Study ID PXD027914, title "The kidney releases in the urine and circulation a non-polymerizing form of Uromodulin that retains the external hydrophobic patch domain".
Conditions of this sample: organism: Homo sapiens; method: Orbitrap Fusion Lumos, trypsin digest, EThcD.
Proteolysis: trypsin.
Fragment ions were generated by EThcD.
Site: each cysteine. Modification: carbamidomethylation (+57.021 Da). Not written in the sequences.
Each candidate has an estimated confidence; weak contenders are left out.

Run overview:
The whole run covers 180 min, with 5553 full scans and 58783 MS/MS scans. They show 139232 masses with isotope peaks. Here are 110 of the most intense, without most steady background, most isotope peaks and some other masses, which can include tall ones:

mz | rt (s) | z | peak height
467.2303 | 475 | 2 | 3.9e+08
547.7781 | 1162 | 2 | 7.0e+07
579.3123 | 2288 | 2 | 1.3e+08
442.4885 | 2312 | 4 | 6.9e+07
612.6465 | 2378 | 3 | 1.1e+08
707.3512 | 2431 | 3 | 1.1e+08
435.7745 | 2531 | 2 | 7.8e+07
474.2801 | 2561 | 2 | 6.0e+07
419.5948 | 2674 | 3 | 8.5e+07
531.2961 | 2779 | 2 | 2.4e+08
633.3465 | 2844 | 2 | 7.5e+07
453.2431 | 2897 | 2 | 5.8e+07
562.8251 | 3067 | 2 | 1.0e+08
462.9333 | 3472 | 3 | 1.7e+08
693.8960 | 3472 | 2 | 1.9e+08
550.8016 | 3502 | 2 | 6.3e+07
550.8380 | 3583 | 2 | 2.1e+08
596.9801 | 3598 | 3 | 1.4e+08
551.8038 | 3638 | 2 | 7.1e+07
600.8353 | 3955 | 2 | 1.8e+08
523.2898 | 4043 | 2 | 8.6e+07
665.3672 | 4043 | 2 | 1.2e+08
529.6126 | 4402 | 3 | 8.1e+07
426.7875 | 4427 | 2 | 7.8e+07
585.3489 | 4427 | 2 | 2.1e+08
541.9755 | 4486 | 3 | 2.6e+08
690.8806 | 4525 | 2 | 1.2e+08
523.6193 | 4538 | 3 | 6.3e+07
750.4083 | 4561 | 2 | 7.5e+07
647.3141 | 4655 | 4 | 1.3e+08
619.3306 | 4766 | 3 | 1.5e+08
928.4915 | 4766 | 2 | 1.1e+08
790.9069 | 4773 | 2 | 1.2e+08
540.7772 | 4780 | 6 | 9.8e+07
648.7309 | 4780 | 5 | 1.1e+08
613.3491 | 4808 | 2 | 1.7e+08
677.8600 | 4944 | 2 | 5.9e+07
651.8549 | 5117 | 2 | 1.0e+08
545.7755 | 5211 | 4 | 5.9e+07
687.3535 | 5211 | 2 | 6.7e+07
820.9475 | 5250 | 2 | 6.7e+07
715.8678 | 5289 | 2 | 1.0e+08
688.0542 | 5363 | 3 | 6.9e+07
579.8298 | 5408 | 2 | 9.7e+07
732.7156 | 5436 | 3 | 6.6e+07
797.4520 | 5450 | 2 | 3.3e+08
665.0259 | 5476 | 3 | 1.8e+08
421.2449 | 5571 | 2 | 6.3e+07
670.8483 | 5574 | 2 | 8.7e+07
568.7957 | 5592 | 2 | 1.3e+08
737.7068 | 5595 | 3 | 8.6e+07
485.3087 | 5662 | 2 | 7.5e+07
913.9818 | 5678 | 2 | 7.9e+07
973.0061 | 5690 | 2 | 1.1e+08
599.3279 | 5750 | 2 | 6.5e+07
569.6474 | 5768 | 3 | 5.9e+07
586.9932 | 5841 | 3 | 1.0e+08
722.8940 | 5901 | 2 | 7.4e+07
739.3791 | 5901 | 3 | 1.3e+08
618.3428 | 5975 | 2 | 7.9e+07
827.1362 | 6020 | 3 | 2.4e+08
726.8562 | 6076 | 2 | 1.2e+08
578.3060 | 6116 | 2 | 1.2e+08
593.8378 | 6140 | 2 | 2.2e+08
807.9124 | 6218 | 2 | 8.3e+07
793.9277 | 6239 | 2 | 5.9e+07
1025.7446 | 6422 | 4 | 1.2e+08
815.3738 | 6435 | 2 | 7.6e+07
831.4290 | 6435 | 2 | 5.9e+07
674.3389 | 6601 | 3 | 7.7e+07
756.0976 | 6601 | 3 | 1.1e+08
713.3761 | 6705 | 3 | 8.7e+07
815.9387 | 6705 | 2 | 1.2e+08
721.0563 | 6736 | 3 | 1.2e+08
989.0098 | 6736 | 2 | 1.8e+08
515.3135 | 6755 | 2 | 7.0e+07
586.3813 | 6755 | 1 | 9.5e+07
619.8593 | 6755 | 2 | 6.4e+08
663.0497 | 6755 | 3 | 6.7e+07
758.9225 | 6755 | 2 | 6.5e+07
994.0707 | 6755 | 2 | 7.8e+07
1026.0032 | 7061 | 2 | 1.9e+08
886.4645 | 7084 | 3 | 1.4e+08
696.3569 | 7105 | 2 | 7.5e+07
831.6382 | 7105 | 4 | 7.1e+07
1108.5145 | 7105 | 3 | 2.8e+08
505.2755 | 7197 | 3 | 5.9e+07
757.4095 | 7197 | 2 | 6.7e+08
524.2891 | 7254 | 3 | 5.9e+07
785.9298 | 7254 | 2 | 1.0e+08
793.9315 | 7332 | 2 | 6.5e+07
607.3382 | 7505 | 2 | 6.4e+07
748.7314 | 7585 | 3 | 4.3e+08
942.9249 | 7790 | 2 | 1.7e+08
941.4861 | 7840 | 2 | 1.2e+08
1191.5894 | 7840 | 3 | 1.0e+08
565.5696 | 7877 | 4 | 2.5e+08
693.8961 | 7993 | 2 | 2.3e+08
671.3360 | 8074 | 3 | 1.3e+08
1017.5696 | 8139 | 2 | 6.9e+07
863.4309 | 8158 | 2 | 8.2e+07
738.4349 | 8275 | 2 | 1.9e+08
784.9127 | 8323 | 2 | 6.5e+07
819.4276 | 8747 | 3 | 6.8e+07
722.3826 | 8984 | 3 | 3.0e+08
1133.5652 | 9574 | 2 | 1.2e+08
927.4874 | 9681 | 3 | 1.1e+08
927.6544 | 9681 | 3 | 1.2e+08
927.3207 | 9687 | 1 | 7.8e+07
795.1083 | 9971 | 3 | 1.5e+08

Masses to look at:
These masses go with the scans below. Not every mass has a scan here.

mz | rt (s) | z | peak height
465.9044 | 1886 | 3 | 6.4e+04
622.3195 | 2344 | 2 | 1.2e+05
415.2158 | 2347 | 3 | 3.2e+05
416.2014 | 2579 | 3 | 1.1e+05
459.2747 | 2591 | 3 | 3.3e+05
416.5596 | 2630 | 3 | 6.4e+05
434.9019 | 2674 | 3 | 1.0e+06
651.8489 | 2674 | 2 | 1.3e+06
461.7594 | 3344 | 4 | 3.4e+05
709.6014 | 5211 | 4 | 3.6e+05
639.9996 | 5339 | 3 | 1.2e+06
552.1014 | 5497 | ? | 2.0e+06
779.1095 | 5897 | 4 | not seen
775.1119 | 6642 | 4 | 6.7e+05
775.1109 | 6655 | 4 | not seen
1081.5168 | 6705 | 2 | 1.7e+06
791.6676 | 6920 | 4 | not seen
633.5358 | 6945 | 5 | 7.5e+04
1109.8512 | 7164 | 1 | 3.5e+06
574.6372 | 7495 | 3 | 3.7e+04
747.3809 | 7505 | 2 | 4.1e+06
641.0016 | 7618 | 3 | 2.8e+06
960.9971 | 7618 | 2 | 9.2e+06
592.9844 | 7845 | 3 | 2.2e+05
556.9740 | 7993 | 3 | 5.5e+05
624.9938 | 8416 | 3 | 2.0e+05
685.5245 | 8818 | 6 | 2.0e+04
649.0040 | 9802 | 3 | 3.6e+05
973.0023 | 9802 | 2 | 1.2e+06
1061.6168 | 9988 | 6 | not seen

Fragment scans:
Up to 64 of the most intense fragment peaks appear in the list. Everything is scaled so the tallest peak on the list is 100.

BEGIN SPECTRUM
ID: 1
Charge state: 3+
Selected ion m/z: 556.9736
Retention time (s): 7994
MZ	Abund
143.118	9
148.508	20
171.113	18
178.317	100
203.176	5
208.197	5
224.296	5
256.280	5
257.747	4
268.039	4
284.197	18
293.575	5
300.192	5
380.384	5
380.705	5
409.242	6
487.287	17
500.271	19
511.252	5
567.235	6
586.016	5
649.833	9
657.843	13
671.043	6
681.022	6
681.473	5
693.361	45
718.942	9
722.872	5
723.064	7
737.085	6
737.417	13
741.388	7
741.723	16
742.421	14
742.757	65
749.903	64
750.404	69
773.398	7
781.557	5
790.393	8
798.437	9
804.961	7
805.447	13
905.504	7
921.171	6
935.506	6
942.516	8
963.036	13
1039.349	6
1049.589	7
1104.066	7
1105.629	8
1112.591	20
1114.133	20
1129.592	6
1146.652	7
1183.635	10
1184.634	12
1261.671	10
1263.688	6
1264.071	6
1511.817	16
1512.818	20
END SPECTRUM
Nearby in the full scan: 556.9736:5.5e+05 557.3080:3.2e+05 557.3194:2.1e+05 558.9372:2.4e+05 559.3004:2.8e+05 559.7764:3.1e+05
Candidate: GLLADALFSQIDLHR
Assignment confidence: 99%
Annotated peaks:
750.404	y13++ isotope
749.903	y13++
693.361	y12++
1512.818	c14 isotope
1112.591	z9
500.271	y13+++
171.113	b2
284.197	b3
487.287	c5
1511.817	c14
657.843	y11++
1184.634	z10+H
1261.671	c12
1183.635	z10
649.833	z11++
143.118	a2
798.437	z14++
1146.652	c11
905.504	c9
741.388	y13-NH3++
409.242	z3

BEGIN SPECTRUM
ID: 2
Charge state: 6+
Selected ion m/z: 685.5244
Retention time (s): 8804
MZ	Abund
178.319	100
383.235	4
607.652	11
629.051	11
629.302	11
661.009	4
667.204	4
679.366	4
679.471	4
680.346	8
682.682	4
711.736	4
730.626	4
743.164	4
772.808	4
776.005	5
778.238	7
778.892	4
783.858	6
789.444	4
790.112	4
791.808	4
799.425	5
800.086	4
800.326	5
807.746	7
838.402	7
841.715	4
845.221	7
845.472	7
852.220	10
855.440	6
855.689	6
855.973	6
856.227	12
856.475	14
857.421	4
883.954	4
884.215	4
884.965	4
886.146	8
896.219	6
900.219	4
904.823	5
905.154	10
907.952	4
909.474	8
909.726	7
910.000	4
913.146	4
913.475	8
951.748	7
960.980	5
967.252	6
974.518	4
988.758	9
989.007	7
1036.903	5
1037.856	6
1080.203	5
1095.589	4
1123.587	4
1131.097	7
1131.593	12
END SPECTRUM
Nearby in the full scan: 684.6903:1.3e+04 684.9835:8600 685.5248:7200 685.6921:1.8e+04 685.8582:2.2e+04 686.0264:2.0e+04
Candidate: none found

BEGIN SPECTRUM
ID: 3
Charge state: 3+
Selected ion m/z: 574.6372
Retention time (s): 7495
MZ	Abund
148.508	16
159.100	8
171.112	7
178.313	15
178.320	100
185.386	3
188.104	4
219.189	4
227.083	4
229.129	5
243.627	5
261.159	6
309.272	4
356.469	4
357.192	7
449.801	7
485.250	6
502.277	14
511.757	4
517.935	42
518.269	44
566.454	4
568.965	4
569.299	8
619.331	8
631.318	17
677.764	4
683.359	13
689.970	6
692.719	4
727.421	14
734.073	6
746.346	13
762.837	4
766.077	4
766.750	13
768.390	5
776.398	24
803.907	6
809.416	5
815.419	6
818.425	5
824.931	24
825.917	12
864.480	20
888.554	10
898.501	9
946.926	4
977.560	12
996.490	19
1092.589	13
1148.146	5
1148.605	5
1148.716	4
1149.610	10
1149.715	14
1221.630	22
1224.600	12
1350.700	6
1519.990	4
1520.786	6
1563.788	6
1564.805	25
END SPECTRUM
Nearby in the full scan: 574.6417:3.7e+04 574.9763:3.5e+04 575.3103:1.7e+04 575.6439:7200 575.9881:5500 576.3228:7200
Candidate: GLWQEDLHLDNLLR
Assignment confidence: 99%
Annotated peaks:
518.269	y12+++ isotope
517.935	y12+++
1564.805	c13
824.931	z13++
776.398	y12++
1221.630	z10
864.480	z7
996.490	c8
631.318	c5
502.277	c4
727.421	z6
683.359	y11++
746.346	c6
1092.589	z9
977.560	z8
1224.600	c10
619.331	y10++
159.100	z1
569.299	precursor-NH3+++ isotope
357.192	b3
171.112	b2
485.250	b4
1350.700	z11+H
768.390	z12++
568.965	precursor-NH3+++

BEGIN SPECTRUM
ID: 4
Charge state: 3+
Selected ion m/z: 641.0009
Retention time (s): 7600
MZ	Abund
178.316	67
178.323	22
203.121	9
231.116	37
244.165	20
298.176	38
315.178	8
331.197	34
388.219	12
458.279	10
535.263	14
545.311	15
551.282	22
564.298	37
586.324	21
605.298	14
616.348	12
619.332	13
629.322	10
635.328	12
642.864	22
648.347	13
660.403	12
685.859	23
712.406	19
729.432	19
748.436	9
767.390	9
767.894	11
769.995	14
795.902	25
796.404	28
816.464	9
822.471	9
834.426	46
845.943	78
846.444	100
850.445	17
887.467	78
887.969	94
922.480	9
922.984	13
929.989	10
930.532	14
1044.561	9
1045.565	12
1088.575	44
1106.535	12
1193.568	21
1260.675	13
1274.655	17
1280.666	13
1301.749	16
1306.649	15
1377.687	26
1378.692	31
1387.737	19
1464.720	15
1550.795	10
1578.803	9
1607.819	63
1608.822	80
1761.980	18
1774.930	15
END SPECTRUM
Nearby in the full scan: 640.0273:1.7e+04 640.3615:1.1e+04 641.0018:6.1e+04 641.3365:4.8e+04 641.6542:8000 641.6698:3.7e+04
Candidate: MVPLSAISSGQWIYGSPK
Assignment confidence: 99%
Annotated peaks:
846.444	y16++ isotope
887.969	z17++ isotope
1608.822	c15 isotope
845.943	y16++
887.467	z17++
1607.819	c15
834.426	z7
1088.575	c11
298.176	internal PLS
231.116	b2
564.298	y16+++
331.197	y3
1378.692	z13+H
1377.687	z13
551.282	y5
1193.568	z11
244.165	y2
712.406	b7
1387.737	c13
729.432	c7
1274.655	c12
850.445	y7
1306.649	z12
1774.930	z17+H
1464.720	z14
545.311	c5
535.263	z5
605.298	y11++
648.347	z6
616.348	c6
388.219	y4
1106.535	z10
635.328	precursor-NH3+++
458.279	c4
1550.795	c14
203.121	a2
816.464	c8
315.178	z3

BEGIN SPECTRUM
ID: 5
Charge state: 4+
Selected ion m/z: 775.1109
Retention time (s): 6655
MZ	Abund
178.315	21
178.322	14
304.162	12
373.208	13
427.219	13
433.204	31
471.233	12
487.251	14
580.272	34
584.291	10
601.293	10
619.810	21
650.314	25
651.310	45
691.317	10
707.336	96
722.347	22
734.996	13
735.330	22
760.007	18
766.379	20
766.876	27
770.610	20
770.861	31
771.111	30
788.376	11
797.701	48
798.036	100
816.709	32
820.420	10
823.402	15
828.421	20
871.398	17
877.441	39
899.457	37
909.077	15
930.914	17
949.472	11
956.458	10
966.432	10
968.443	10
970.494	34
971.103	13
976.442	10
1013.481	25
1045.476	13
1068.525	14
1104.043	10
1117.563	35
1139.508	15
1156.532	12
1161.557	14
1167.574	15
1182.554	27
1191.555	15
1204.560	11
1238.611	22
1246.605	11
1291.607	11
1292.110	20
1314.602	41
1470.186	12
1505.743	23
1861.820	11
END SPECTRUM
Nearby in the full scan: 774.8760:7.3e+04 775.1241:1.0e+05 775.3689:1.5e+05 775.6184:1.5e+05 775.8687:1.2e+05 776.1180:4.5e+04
Candidate: AVSVSDPDNKHAFPYMWGSMGIGYNPEK
Assignment confidence: 90%
Annotated peaks:
798.036	b22+++ isotope
707.336	y6
797.701	b22+++
1314.602	c24++
877.441	y8
816.709	b23+++
770.861	precursor-H2O++++ isotope
771.111	precursor-H2O++++ 2nd isotope
650.314	y5
1013.481	b10
735.330	y13++
1238.611	c12
619.810	c12++
770.610	precursor-H2O++++
760.007	b21+++
930.914	z16++
871.398	b16-H2O++
1139.508	b21++
909.077	b25+++
1167.574	c11
823.402	c15++
487.251	y4
971.103	z26+++
1045.476	b19++
373.208	y3
471.233	z4
1204.560	c22++
788.376	c8
1861.820	z16+H
584.291	c11++
820.420	y7
966.432	z17++
691.317	z6
976.442	y26+++

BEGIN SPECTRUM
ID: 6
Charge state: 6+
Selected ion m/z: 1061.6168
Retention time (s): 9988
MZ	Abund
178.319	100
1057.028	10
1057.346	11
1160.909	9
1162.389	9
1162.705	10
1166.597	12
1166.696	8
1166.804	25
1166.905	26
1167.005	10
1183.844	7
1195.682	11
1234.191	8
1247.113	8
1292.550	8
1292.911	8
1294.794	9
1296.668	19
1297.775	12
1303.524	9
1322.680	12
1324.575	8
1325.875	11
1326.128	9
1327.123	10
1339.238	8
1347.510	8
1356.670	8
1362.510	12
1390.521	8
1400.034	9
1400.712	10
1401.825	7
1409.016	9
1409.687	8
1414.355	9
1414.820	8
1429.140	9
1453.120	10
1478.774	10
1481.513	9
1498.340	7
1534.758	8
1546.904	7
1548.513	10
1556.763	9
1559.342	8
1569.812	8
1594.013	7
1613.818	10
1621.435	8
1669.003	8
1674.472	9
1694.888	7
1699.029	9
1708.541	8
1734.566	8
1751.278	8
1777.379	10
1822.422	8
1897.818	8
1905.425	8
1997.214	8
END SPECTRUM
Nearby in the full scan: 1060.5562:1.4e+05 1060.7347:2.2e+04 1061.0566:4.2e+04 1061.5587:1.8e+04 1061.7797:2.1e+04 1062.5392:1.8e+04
Candidate: unidentified

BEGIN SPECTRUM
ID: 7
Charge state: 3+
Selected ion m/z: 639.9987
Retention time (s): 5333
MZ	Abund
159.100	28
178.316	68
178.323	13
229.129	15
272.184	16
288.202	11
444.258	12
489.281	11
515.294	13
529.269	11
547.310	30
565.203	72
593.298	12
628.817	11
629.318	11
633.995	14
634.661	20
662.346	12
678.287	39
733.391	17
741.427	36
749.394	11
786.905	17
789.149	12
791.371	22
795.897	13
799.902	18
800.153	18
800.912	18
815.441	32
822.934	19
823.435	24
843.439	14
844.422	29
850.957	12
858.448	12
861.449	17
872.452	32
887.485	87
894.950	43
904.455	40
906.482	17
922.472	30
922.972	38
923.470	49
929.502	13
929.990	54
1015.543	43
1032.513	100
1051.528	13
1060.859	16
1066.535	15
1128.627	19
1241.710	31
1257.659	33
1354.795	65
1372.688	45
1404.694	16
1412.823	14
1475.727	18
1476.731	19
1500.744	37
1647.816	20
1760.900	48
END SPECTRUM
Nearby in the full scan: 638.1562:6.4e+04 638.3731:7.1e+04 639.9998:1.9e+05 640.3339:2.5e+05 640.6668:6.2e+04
Candidate: TGDGCGLLIQKPDQFLR
Assignment confidence: 99%
Annotated peaks:
1032.513	c10
887.485	z7
565.203	c6
1354.795	z11
1760.900	c16
1372.688	c13
1015.543	z8
904.455	c9
678.287	c7
1500.744	c14
1257.659	c12
1241.710	z10
547.310	z4
159.100	z1
791.371	c8
1647.816	c15
1128.627	z9
272.184	z2
1412.823	z12+H
633.995	precursor-H2O+++
288.202	y2

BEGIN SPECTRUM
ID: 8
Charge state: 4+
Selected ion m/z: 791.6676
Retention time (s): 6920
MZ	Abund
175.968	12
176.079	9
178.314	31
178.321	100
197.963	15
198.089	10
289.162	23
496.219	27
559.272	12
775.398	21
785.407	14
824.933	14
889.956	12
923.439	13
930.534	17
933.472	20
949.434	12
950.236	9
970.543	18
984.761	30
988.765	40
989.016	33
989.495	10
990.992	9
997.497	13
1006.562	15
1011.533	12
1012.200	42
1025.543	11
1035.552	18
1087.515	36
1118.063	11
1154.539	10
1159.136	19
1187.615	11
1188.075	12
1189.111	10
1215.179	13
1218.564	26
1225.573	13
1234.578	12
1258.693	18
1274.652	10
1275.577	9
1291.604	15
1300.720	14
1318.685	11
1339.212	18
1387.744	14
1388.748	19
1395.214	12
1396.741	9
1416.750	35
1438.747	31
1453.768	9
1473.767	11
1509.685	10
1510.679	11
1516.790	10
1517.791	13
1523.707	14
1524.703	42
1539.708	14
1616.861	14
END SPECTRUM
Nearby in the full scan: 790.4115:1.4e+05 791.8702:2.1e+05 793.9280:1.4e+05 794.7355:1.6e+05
Candidate: DRTINTVLQLESEVKVPAAPHLSCVGDSK
Assignment confidence: 75%
Lower-ranked matches: DRTLNTVLQLESEVKVPAAPHLSCVGDSK 25%
I/L variants: identical fragment masses.
Annotated peaks, assuming the first:
1012.200	c28+++
1416.750	c26++
1438.747	z27++
289.162	c2
775.398	z15++
1388.748	c12 isotope
970.543	c17++
1258.693	c23++
930.534	c8
1387.744	c12
824.933	z16++
1300.720	c11
997.497	z19++
1517.791	c28++
1215.179	c22++
1225.573	z12
1011.533	z28+++
1118.063	z21++
1154.539	z11
1274.652	z24++
1516.790	c13
Likely also present: GAYGFPNLTDADWR/2 at m/z 791.87, with b5 496.219, y9 1087.515, y10 1234.578, y11 1291.604

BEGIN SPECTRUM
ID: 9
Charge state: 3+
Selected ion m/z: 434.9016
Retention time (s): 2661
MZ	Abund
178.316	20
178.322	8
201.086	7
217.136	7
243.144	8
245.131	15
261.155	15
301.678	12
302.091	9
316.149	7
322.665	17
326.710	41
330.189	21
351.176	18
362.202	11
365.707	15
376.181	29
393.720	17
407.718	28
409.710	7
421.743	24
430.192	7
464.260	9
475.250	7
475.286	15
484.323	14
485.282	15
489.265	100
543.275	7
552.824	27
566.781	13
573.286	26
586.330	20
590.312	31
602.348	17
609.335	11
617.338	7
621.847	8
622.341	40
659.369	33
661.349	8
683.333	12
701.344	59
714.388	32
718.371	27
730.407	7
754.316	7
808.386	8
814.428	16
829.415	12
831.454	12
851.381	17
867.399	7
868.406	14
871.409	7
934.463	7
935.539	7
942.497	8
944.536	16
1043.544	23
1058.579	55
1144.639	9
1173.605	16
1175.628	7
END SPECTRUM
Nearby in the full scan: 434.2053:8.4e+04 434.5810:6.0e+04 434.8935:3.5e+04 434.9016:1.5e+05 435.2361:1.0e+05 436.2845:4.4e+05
Candidate: KDTIDAGLLNDK
Assignment confidence: 99%
Annotated peaks:
489.265	y4
701.344	b7
1058.579	c10
659.369	y6
714.388	z7
590.312	c5
376.181	y3
407.718	b8++
718.371	c7
573.286	b5
1043.544	z10
330.189	y6++
586.330	z5
351.176	b7++
602.348	y5
322.665	b6++
944.536	c9
1173.605	c11
814.428	b8
261.155	c2
475.286	c4
365.707	y7++
829.415	z8
831.454	c8
301.678	y5++
683.333	b7-H2O
362.202	c3
464.260	b9++
942.497	z9
661.349	c6
730.407	y7

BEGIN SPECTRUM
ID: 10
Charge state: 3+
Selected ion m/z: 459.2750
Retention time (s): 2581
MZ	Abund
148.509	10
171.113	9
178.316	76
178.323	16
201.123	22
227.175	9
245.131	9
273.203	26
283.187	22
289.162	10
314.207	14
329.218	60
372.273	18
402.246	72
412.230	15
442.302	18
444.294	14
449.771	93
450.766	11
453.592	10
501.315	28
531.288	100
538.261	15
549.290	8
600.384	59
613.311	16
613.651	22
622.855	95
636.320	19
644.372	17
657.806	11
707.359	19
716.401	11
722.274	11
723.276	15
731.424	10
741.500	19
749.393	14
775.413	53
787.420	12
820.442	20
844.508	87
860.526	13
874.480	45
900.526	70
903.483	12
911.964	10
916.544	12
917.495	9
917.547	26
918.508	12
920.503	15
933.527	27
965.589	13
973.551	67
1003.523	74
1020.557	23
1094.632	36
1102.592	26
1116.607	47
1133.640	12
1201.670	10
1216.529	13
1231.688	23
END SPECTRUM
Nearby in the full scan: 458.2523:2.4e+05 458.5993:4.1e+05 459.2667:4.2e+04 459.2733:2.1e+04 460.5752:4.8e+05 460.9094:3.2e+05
Candidate: KHEHSALLSLLK
Assignment confidence: 99%
Annotated peaks:
1003.523	b9
1116.607	b10
1094.632	z10
933.527	c8
1231.688	z11
1020.557	c9
283.187	c2
820.442	c7
741.500	z7
636.320	c5
707.359	c6
442.302	y4-H2O
412.230	c3
314.207	internal LLS
444.294	z4
965.589	z9
1133.640	c10
453.592	precursor-NH3+++
549.290	c4

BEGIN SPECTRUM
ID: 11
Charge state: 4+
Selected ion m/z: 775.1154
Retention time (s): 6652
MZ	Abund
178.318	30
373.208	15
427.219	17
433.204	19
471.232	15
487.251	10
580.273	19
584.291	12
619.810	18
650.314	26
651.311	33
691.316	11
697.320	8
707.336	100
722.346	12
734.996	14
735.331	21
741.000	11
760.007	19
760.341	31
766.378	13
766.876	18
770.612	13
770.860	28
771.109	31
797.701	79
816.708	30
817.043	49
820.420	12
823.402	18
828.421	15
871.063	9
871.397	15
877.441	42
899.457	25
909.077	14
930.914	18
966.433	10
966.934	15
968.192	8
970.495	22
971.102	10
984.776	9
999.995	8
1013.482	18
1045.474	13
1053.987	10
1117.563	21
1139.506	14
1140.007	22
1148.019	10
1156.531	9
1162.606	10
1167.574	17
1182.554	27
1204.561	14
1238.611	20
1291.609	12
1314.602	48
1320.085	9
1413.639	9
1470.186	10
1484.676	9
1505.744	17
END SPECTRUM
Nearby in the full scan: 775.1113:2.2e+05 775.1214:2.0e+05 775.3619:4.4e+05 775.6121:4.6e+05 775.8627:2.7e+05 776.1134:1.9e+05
The same precursor as scan 5 and at about the same time. The peaks in common include that scan's y7, y8, y13++, z4, z6, z16++, z17++ and z26+++.
Candidate: AVSVSDPDNKHAFPYMWGSMGIGYNPEK
Assignment confidence: 90%
Annotated peaks:
707.336	y6
797.701	b22+++
817.043	b23+++ isotope
1314.602	c24++
877.441	y8
760.341	b21+++ isotope
771.109	precursor-NH3++++ isotope
816.708	b23+++
770.860	precursor-NH3++++
650.314	y5
1140.007	b21++ isotope
735.331	y13++
1238.611	c12
760.007	b21+++
1013.482	b10
930.914	z16++
619.810	c12++
823.402	c15++
1167.574	c11
871.397	b16-H2O++
373.208	y3
471.232	z4
966.934	z17++ isotope
1139.506	b21++
1204.561	c22++
909.077	b25+++
1045.474	b19++
770.612	precursor-H2O++++
584.291	c11++
820.420	y7
741.000	b20+++
691.316	z6
971.102	z26+++
1148.019	c21++
1053.987	c19++
487.251	y4
966.433	z17++
1484.676	c27++
871.063	b24+++
697.320	b19+++

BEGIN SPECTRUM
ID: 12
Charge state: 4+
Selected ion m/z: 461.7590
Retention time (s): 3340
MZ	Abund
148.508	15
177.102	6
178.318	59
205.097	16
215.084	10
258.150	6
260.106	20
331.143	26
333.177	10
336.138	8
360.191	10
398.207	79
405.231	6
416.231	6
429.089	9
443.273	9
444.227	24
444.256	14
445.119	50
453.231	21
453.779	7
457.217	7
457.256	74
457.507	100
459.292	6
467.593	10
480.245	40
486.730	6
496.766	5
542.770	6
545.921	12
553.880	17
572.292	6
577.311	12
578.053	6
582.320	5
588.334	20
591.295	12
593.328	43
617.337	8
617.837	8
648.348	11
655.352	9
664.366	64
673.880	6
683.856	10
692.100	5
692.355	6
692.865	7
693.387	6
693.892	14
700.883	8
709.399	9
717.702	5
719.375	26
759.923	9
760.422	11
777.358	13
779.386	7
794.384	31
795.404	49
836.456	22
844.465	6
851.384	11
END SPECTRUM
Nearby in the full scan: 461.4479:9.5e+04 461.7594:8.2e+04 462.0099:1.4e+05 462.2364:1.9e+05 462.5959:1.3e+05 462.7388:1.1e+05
Candidate: VGHGTSVSLHGLALATAPR
Assignment confidence: 90%
Annotated peaks:
457.507	precursor-NH3++++
457.256	precursor-H2O++++
836.456	z17++
444.256	y4
760.422	c16++ isotope
467.593	b15+++
655.352	c7
759.923	c16++
709.399	c15++
617.837	c13++ isotope
700.883	b15++
617.337	c13++
844.465	y17++
673.880	c14++
258.150	y5++
496.766	c10++
582.320	y18+++
Likely also present: GAMALFGEK/2 at m/z 462.24, with b3 260.106, b4 331.143, y3 333.177, b5 444.227, y4 480.245, b6 591.295, y5 593.328, y6 664.366, b8 777.358, y7 795.404

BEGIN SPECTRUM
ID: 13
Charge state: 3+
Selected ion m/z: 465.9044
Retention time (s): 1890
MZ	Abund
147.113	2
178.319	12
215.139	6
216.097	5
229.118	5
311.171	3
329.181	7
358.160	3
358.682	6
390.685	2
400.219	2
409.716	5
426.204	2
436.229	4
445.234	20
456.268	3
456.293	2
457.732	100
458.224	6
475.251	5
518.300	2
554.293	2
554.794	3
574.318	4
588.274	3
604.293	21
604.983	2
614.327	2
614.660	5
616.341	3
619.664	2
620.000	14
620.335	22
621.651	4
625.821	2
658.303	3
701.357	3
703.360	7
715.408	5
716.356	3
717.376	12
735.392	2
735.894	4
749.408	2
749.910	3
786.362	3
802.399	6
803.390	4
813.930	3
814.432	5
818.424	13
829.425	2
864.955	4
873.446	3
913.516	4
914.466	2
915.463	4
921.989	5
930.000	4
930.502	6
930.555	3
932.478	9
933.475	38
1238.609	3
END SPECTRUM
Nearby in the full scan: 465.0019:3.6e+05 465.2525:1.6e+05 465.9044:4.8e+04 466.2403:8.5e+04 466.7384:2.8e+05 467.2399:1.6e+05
Candidate: EHGASQVAAAIDAR
Assignment confidence: 90%
Annotated peaks:
616.341	y6
1238.609	c13
625.821	z13++
390.685	b8++
426.204	b9++

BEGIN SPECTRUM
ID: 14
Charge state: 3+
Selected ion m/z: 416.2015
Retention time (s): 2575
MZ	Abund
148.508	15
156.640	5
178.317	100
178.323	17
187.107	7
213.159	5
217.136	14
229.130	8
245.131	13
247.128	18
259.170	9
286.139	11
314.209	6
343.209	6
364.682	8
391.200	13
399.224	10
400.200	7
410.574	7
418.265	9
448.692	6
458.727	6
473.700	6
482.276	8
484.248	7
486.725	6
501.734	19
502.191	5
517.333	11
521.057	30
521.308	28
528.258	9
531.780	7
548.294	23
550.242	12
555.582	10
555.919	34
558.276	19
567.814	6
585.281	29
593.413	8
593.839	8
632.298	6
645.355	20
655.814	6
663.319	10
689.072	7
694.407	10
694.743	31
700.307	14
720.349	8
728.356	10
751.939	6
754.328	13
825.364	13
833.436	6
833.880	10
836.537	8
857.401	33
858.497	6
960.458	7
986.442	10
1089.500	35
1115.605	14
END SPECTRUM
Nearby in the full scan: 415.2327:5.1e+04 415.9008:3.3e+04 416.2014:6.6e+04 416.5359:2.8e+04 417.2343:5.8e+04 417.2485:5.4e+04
Candidate: MIEHGDFLER
Assignment confidence: 99%
Annotated peaks:
1089.500	c9
857.401	z7
585.281	c5
548.294	z4
501.734	y8++
558.276	y9++
700.307	c6
217.136	a2
245.131	b2
391.200	c3
550.242	b5-H2O
986.442	z8
663.319	z5
528.258	c4
720.349	z6
960.458	c8

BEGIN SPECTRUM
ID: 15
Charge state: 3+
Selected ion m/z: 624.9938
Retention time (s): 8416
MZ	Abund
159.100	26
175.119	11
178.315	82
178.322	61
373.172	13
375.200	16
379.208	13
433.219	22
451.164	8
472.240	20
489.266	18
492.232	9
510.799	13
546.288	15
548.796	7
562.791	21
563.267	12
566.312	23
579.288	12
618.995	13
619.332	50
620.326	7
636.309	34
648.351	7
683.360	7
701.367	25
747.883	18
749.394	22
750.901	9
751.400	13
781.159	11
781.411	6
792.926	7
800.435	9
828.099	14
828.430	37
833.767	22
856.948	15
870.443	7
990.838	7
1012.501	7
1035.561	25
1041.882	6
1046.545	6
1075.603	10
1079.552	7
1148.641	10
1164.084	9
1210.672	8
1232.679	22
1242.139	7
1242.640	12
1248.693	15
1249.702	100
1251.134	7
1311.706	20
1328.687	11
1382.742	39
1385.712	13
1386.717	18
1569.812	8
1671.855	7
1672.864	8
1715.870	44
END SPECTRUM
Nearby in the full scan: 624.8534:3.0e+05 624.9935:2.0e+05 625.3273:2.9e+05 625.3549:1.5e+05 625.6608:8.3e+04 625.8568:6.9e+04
Candidate: GSEVVGMIHTLLGAEGFR
Assignment confidence: 50%
Lower-ranked matches: GSEVVGMLHTLLGAEGFR 50%
I/L variants: identical fragment masses.
Annotated peaks, assuming the first:
619.332	b12++
1715.870	c17
1382.742	c14
636.309	y6
159.100	z1
701.367	y13++
749.394	y7
562.791	b11++
472.240	b5
1311.706	c13
747.883	b15++
489.266	c5
1386.717	z13+H
375.200	y7++
856.948	z16++
546.288	c6
618.995	precursor-H2O+++
379.208	y3
373.172	b4
1385.712	z13
751.400	y14++ isotope
579.288	y5
563.267	z5
175.119	y1
1328.687	z12
750.901	y14++
800.435	y15++
492.232	z4
683.360	b14++

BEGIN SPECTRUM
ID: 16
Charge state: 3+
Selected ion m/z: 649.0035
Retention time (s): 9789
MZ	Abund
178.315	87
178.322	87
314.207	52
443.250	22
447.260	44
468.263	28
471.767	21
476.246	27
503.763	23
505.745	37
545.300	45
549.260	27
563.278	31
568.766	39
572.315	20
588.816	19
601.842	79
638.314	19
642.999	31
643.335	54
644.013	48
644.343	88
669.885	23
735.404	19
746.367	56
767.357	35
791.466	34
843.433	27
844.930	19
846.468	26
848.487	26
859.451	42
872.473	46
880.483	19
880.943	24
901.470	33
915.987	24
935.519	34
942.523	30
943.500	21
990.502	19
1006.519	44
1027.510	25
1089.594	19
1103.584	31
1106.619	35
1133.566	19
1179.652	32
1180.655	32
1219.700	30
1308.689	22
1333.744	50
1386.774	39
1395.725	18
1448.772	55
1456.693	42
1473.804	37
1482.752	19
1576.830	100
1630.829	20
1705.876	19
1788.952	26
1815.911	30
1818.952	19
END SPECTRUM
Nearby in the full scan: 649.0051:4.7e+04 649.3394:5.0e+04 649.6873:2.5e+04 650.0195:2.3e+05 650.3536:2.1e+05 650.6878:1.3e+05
Candidate: AIDFSSELFSGPTSLVFK
Assignment confidence: 99%
Annotated peaks:
643.335	precursor-H2O+++ isotope
447.260	internal SLVF
1456.693	c14
767.357	c7
935.519	y9
791.466	y7
1180.655	z11+H
1179.652	z11
642.999	precursor-H2O+++
1815.911	c17
468.263	y9++
848.487	y8
1027.510	c9
880.943	y16++
1308.689	z12
1630.829	z15+H
1482.752	z14
638.314	c6
1395.725	z13

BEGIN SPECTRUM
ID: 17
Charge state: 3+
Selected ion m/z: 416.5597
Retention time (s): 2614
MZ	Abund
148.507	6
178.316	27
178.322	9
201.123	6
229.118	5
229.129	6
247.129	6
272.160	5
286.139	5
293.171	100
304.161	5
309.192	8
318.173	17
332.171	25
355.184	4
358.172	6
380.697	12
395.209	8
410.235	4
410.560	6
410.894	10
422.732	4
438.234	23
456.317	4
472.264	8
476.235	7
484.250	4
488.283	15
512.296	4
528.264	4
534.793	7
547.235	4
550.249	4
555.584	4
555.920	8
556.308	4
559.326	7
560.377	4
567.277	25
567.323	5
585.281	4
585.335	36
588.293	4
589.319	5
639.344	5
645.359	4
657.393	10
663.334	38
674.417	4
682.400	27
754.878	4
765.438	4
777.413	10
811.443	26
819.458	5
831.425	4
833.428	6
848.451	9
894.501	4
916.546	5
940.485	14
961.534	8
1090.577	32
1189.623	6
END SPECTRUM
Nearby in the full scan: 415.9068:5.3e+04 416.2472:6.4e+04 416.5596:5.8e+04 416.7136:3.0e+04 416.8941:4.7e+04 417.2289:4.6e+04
Candidate: YKEELPALER
Assignment confidence: 99%
Annotated peaks:
293.171	y5++
663.334	b5
585.335	y5
1090.577	c9
682.400	z6
811.443	z7
567.277	c4
332.171	b5++
438.234	c3
488.283	y4
940.485	z8
380.697	b6++
777.413	c6
848.451	c7
309.192	c2
961.534	c8
472.264	z4
534.793	z9++
410.560	precursor-H2O+++
567.323	y5-H2O
304.161	y2
831.425	b7
550.249	b4

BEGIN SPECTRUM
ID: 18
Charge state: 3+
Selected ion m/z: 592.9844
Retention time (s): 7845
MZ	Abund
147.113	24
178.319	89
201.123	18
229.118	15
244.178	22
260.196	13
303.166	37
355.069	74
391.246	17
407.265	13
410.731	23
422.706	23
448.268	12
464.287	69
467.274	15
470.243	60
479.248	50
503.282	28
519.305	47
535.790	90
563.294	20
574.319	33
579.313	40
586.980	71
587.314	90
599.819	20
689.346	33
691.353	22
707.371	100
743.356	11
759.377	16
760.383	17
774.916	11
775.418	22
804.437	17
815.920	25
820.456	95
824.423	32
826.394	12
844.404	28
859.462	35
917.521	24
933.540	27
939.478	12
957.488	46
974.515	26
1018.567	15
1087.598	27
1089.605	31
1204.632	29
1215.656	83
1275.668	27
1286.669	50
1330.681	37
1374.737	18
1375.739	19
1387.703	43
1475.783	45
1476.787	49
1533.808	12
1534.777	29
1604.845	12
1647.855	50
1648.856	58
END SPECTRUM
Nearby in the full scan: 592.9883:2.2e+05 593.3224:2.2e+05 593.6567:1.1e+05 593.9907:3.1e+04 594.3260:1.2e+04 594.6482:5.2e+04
Candidate: LDGTVADATLLQDGFLK
Assignment confidence: 99%
Annotated peaks:
707.371	y6
820.456	y7
587.314	precursor-NH3+++
1215.656	c12
586.980	precursor-H2O+++
464.287	y4
1648.856	c16 isotope
1647.855	c16
1476.787	z14+H
957.488	b10
1475.783	z14
1387.703	c14
579.313	y5
303.166	c3
1330.681	c13
689.346	c7
574.319	c6
824.423	z16++
1089.605	z10
1204.632	z11
1534.777	c15
503.282	c5
844.404	b9
1275.668	z12
1087.598	c11
933.540	y8
974.515	c10
917.521	z8
147.113	y1
410.731	y7++
691.353	z6
244.178	z2
563.294	z5
1375.739	z13+H
1374.737	z13
201.123	a2
804.437	z7
760.383	c8
391.246	z3
759.377	c8-H
467.274	y8++
1018.567	z9
229.118	b2
260.196	y2
407.265	y3
448.268	z4
1533.808	z15+H
826.394	b9-H2O
939.478	b10-H2O
743.356	b8
774.916	y15++

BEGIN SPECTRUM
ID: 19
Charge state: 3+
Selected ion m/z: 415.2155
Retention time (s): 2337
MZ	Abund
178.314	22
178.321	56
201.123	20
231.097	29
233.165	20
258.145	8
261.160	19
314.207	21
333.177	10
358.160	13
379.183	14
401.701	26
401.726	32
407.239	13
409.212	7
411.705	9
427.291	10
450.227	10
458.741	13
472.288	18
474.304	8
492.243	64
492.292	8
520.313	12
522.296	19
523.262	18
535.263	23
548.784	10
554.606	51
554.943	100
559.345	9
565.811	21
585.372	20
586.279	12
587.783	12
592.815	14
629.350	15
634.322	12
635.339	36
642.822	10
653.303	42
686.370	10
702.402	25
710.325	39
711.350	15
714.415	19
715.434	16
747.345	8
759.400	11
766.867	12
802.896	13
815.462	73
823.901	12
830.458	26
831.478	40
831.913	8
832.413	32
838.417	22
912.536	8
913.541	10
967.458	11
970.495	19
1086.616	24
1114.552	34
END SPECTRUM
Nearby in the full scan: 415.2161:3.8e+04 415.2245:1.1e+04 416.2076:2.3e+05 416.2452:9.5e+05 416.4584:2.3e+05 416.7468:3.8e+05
Candidate: FLELDHPTSGK
Assignment confidence: 99%
Annotated peaks:
492.243	y9++
635.339	c5
1114.552	c10
838.417	z8
233.165	a2
970.495	c8
261.160	b2
520.313	c4
967.458	z9
548.784	y10++
409.212	precursor-H2O+++

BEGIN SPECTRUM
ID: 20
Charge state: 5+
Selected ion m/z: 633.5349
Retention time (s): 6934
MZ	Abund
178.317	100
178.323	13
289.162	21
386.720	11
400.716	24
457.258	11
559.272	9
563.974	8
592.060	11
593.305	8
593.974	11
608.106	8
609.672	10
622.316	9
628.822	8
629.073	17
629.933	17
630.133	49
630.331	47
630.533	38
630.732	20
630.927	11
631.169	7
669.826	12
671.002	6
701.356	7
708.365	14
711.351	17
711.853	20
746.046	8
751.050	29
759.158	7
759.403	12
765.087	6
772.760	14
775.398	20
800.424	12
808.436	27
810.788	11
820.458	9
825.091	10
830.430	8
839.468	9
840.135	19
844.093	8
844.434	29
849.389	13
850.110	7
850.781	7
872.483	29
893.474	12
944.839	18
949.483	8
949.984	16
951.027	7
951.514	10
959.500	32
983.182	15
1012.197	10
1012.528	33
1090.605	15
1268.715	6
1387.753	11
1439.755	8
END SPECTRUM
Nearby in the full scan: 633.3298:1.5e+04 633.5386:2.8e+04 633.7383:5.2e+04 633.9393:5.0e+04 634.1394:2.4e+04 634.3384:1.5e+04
Candidate: DRTINTVLQLESEVKVPAAPHLSCVGDSK
Assignment confidence: 75%
Lower-ranked matches: DRTLNTVLQLESEVKVPAAPHLSCVGDSK 25%
I/L variants: identical fragment masses.
Annotated peaks, assuming the first:
630.133	precursor-NH3^5
630.331	precursor-NH3^5 isotope
630.533	precursor-NH3^5 2nd isotope
1012.528	c28+++ isotope
959.500	z27+++
751.050	y21+++
872.483	c15++
808.436	c14++
400.716	b7++
289.162	c2
711.853	z14++ isotope
630.732	precursor-NH3^5 3rd isotope
775.398	z15++
944.839	c26+++
629.933	precursor-H2O^5
711.351	z14++
983.182	c27+++
772.760	c21+++
708.365	y20+++
849.389	z8
669.826	y13++
800.424	b7
457.258	b8++
1387.753	c12
1012.197	c28+++
622.316	z18+++
839.468	c23+++
593.305	z17+++
850.110	z24+++
701.356	b6

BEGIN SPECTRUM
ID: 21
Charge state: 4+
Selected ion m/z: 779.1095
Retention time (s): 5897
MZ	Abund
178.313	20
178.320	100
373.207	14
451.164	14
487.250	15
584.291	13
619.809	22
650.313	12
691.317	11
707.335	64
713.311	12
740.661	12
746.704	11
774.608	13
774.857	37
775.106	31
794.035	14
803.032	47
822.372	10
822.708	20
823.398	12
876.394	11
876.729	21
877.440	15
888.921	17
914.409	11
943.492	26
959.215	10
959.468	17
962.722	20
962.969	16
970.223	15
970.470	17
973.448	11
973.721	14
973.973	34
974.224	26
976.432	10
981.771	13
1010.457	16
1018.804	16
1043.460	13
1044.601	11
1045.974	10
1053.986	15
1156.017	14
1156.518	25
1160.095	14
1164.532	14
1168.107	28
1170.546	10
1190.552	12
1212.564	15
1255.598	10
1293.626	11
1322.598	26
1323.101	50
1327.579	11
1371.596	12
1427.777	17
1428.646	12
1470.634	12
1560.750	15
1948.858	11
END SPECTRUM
Compared with scan 11, this peptide measures about 15.98 Da heavier. The peaks in common include that scan's c15++, c19++, y3, y4, y5, y6, y8 and z6. Moved by the same mass, divided by the ion's charge: that scan's b22+++ to 803.032, b24+++ to 876.394, b25+++ to 914.409, c21++ to 1156.017, c22++ to 1212.564.
Candidate: AVSVSDPDNKHAFPYMWGSM(ox)GIGYNPEK
Assignment confidence: 99%
Annotated peaks:
707.335	y6
1323.101	c24++ isotope
803.032	b22+++
774.857	precursor-NH3++++
775.106	precursor-NH3++++ isotope
1322.598	c24++
1156.518	c21++ isotope
619.809	c12++
876.729	b24+++ isotope
888.921	c16++
877.440	y8
1212.564	c22++
487.250	y4
1053.986	c19++
1156.017	c21++
373.207	y3
774.608	precursor-H2O++++
584.291	c11++
981.771	y26+++
823.398	c15++
1428.646	y25++
650.313	y5
1470.634	z13+H
1948.858	z17+H
691.317	z6
1327.579	z23++
973.448	b17++
914.409	b25+++
876.394	b24+++
976.432	z26+++

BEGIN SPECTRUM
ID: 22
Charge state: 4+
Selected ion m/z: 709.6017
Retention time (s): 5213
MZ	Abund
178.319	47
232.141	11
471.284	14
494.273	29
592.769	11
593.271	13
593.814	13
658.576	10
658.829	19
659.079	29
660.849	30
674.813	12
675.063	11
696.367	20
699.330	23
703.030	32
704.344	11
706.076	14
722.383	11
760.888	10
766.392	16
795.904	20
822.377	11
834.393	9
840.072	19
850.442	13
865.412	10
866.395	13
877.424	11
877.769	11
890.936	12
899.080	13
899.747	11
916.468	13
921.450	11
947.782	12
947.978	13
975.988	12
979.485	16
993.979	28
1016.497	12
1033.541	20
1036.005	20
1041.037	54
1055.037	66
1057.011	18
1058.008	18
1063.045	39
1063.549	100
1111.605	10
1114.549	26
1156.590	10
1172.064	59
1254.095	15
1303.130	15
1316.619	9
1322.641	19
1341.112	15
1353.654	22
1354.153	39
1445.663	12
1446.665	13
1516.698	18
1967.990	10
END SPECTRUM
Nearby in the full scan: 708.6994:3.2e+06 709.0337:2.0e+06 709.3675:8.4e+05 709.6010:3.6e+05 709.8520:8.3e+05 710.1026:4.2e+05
Candidate: GFICVTAHPVGCEANVKEQIDYVTK
Assignment confidence: 99%
Annotated peaks:
1172.064	c21++
1354.153	c24++ isotope
660.849	z11++
494.273	z4
659.079	y23++++ 2nd isotope
993.979	c18++
1114.549	c20++
1353.654	c24++
696.367	z12++
1036.005	z18++
840.072	y22+++
658.829	y23++++ isotope
1058.008	c19++
1516.698	c14
766.392	c7
979.485	z8
1303.130	c23++
850.442	z7
1446.665	c13 isotope
1445.663	c13
877.424	y15++
232.141	z2
877.769	y23+++
921.450	z24+++
722.383	z6
1156.590	c11
865.412	c16++
658.576	y23++++
760.888	z13++
1316.619	c12

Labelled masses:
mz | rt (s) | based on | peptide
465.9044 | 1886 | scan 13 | EHGASQVAAAIDAR
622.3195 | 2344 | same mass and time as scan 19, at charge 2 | FLELDHPTSGK
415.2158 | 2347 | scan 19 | FLELDHPTSGK
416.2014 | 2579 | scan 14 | MIEHGDFLER
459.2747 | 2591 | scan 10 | KHEHSALLSLLK
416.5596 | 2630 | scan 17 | YKEELPALER
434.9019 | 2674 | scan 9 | KDTIDAGLLNDK
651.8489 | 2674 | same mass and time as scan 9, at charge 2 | KDTIDAGLLNDK
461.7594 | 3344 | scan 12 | VGHGTSVSLHGLALATAPR
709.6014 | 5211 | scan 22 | GFICVTAHPVGCEANVKEQIDYVTK
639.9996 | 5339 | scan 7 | TGDGCGLLIQKPDQFLR
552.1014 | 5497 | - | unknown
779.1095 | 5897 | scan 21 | AVSVSDPDNKHAFPYMWGSM(ox)GIGYNPEK
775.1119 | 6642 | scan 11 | AVSVSDPDNKHAFPYMWGSMGIGYNPEK
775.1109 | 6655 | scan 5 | AVSVSDPDNKHAFPYMWGSMGIGYNPEK
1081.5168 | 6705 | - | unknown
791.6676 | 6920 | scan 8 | DRTINTVLQLESEVKVPAAPHLSCVGDSK (I or L uncertain)
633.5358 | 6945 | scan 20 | DRTINTVLQLESEVKVPAAPHLSCVGDSK (I or L uncertain)
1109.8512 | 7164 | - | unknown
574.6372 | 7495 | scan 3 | GLWQEDLHLDNLLR
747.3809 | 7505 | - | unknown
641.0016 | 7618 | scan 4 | MVPLSAISSGQWIYGSPK
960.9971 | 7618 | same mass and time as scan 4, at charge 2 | MVPLSAISSGQWIYGSPK
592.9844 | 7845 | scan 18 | LDGTVADATLLQDGFLK
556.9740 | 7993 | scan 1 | GLLADALFSQIDLHR
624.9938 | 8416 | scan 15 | GSEVVGMIHTLLGAEGFR (I or L uncertain)
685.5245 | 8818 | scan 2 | unknown
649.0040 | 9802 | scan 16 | AIDFSSELFSGPTSLVFK
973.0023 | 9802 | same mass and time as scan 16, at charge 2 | AIDFSSELFSGPTSLVFK
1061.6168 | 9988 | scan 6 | unknown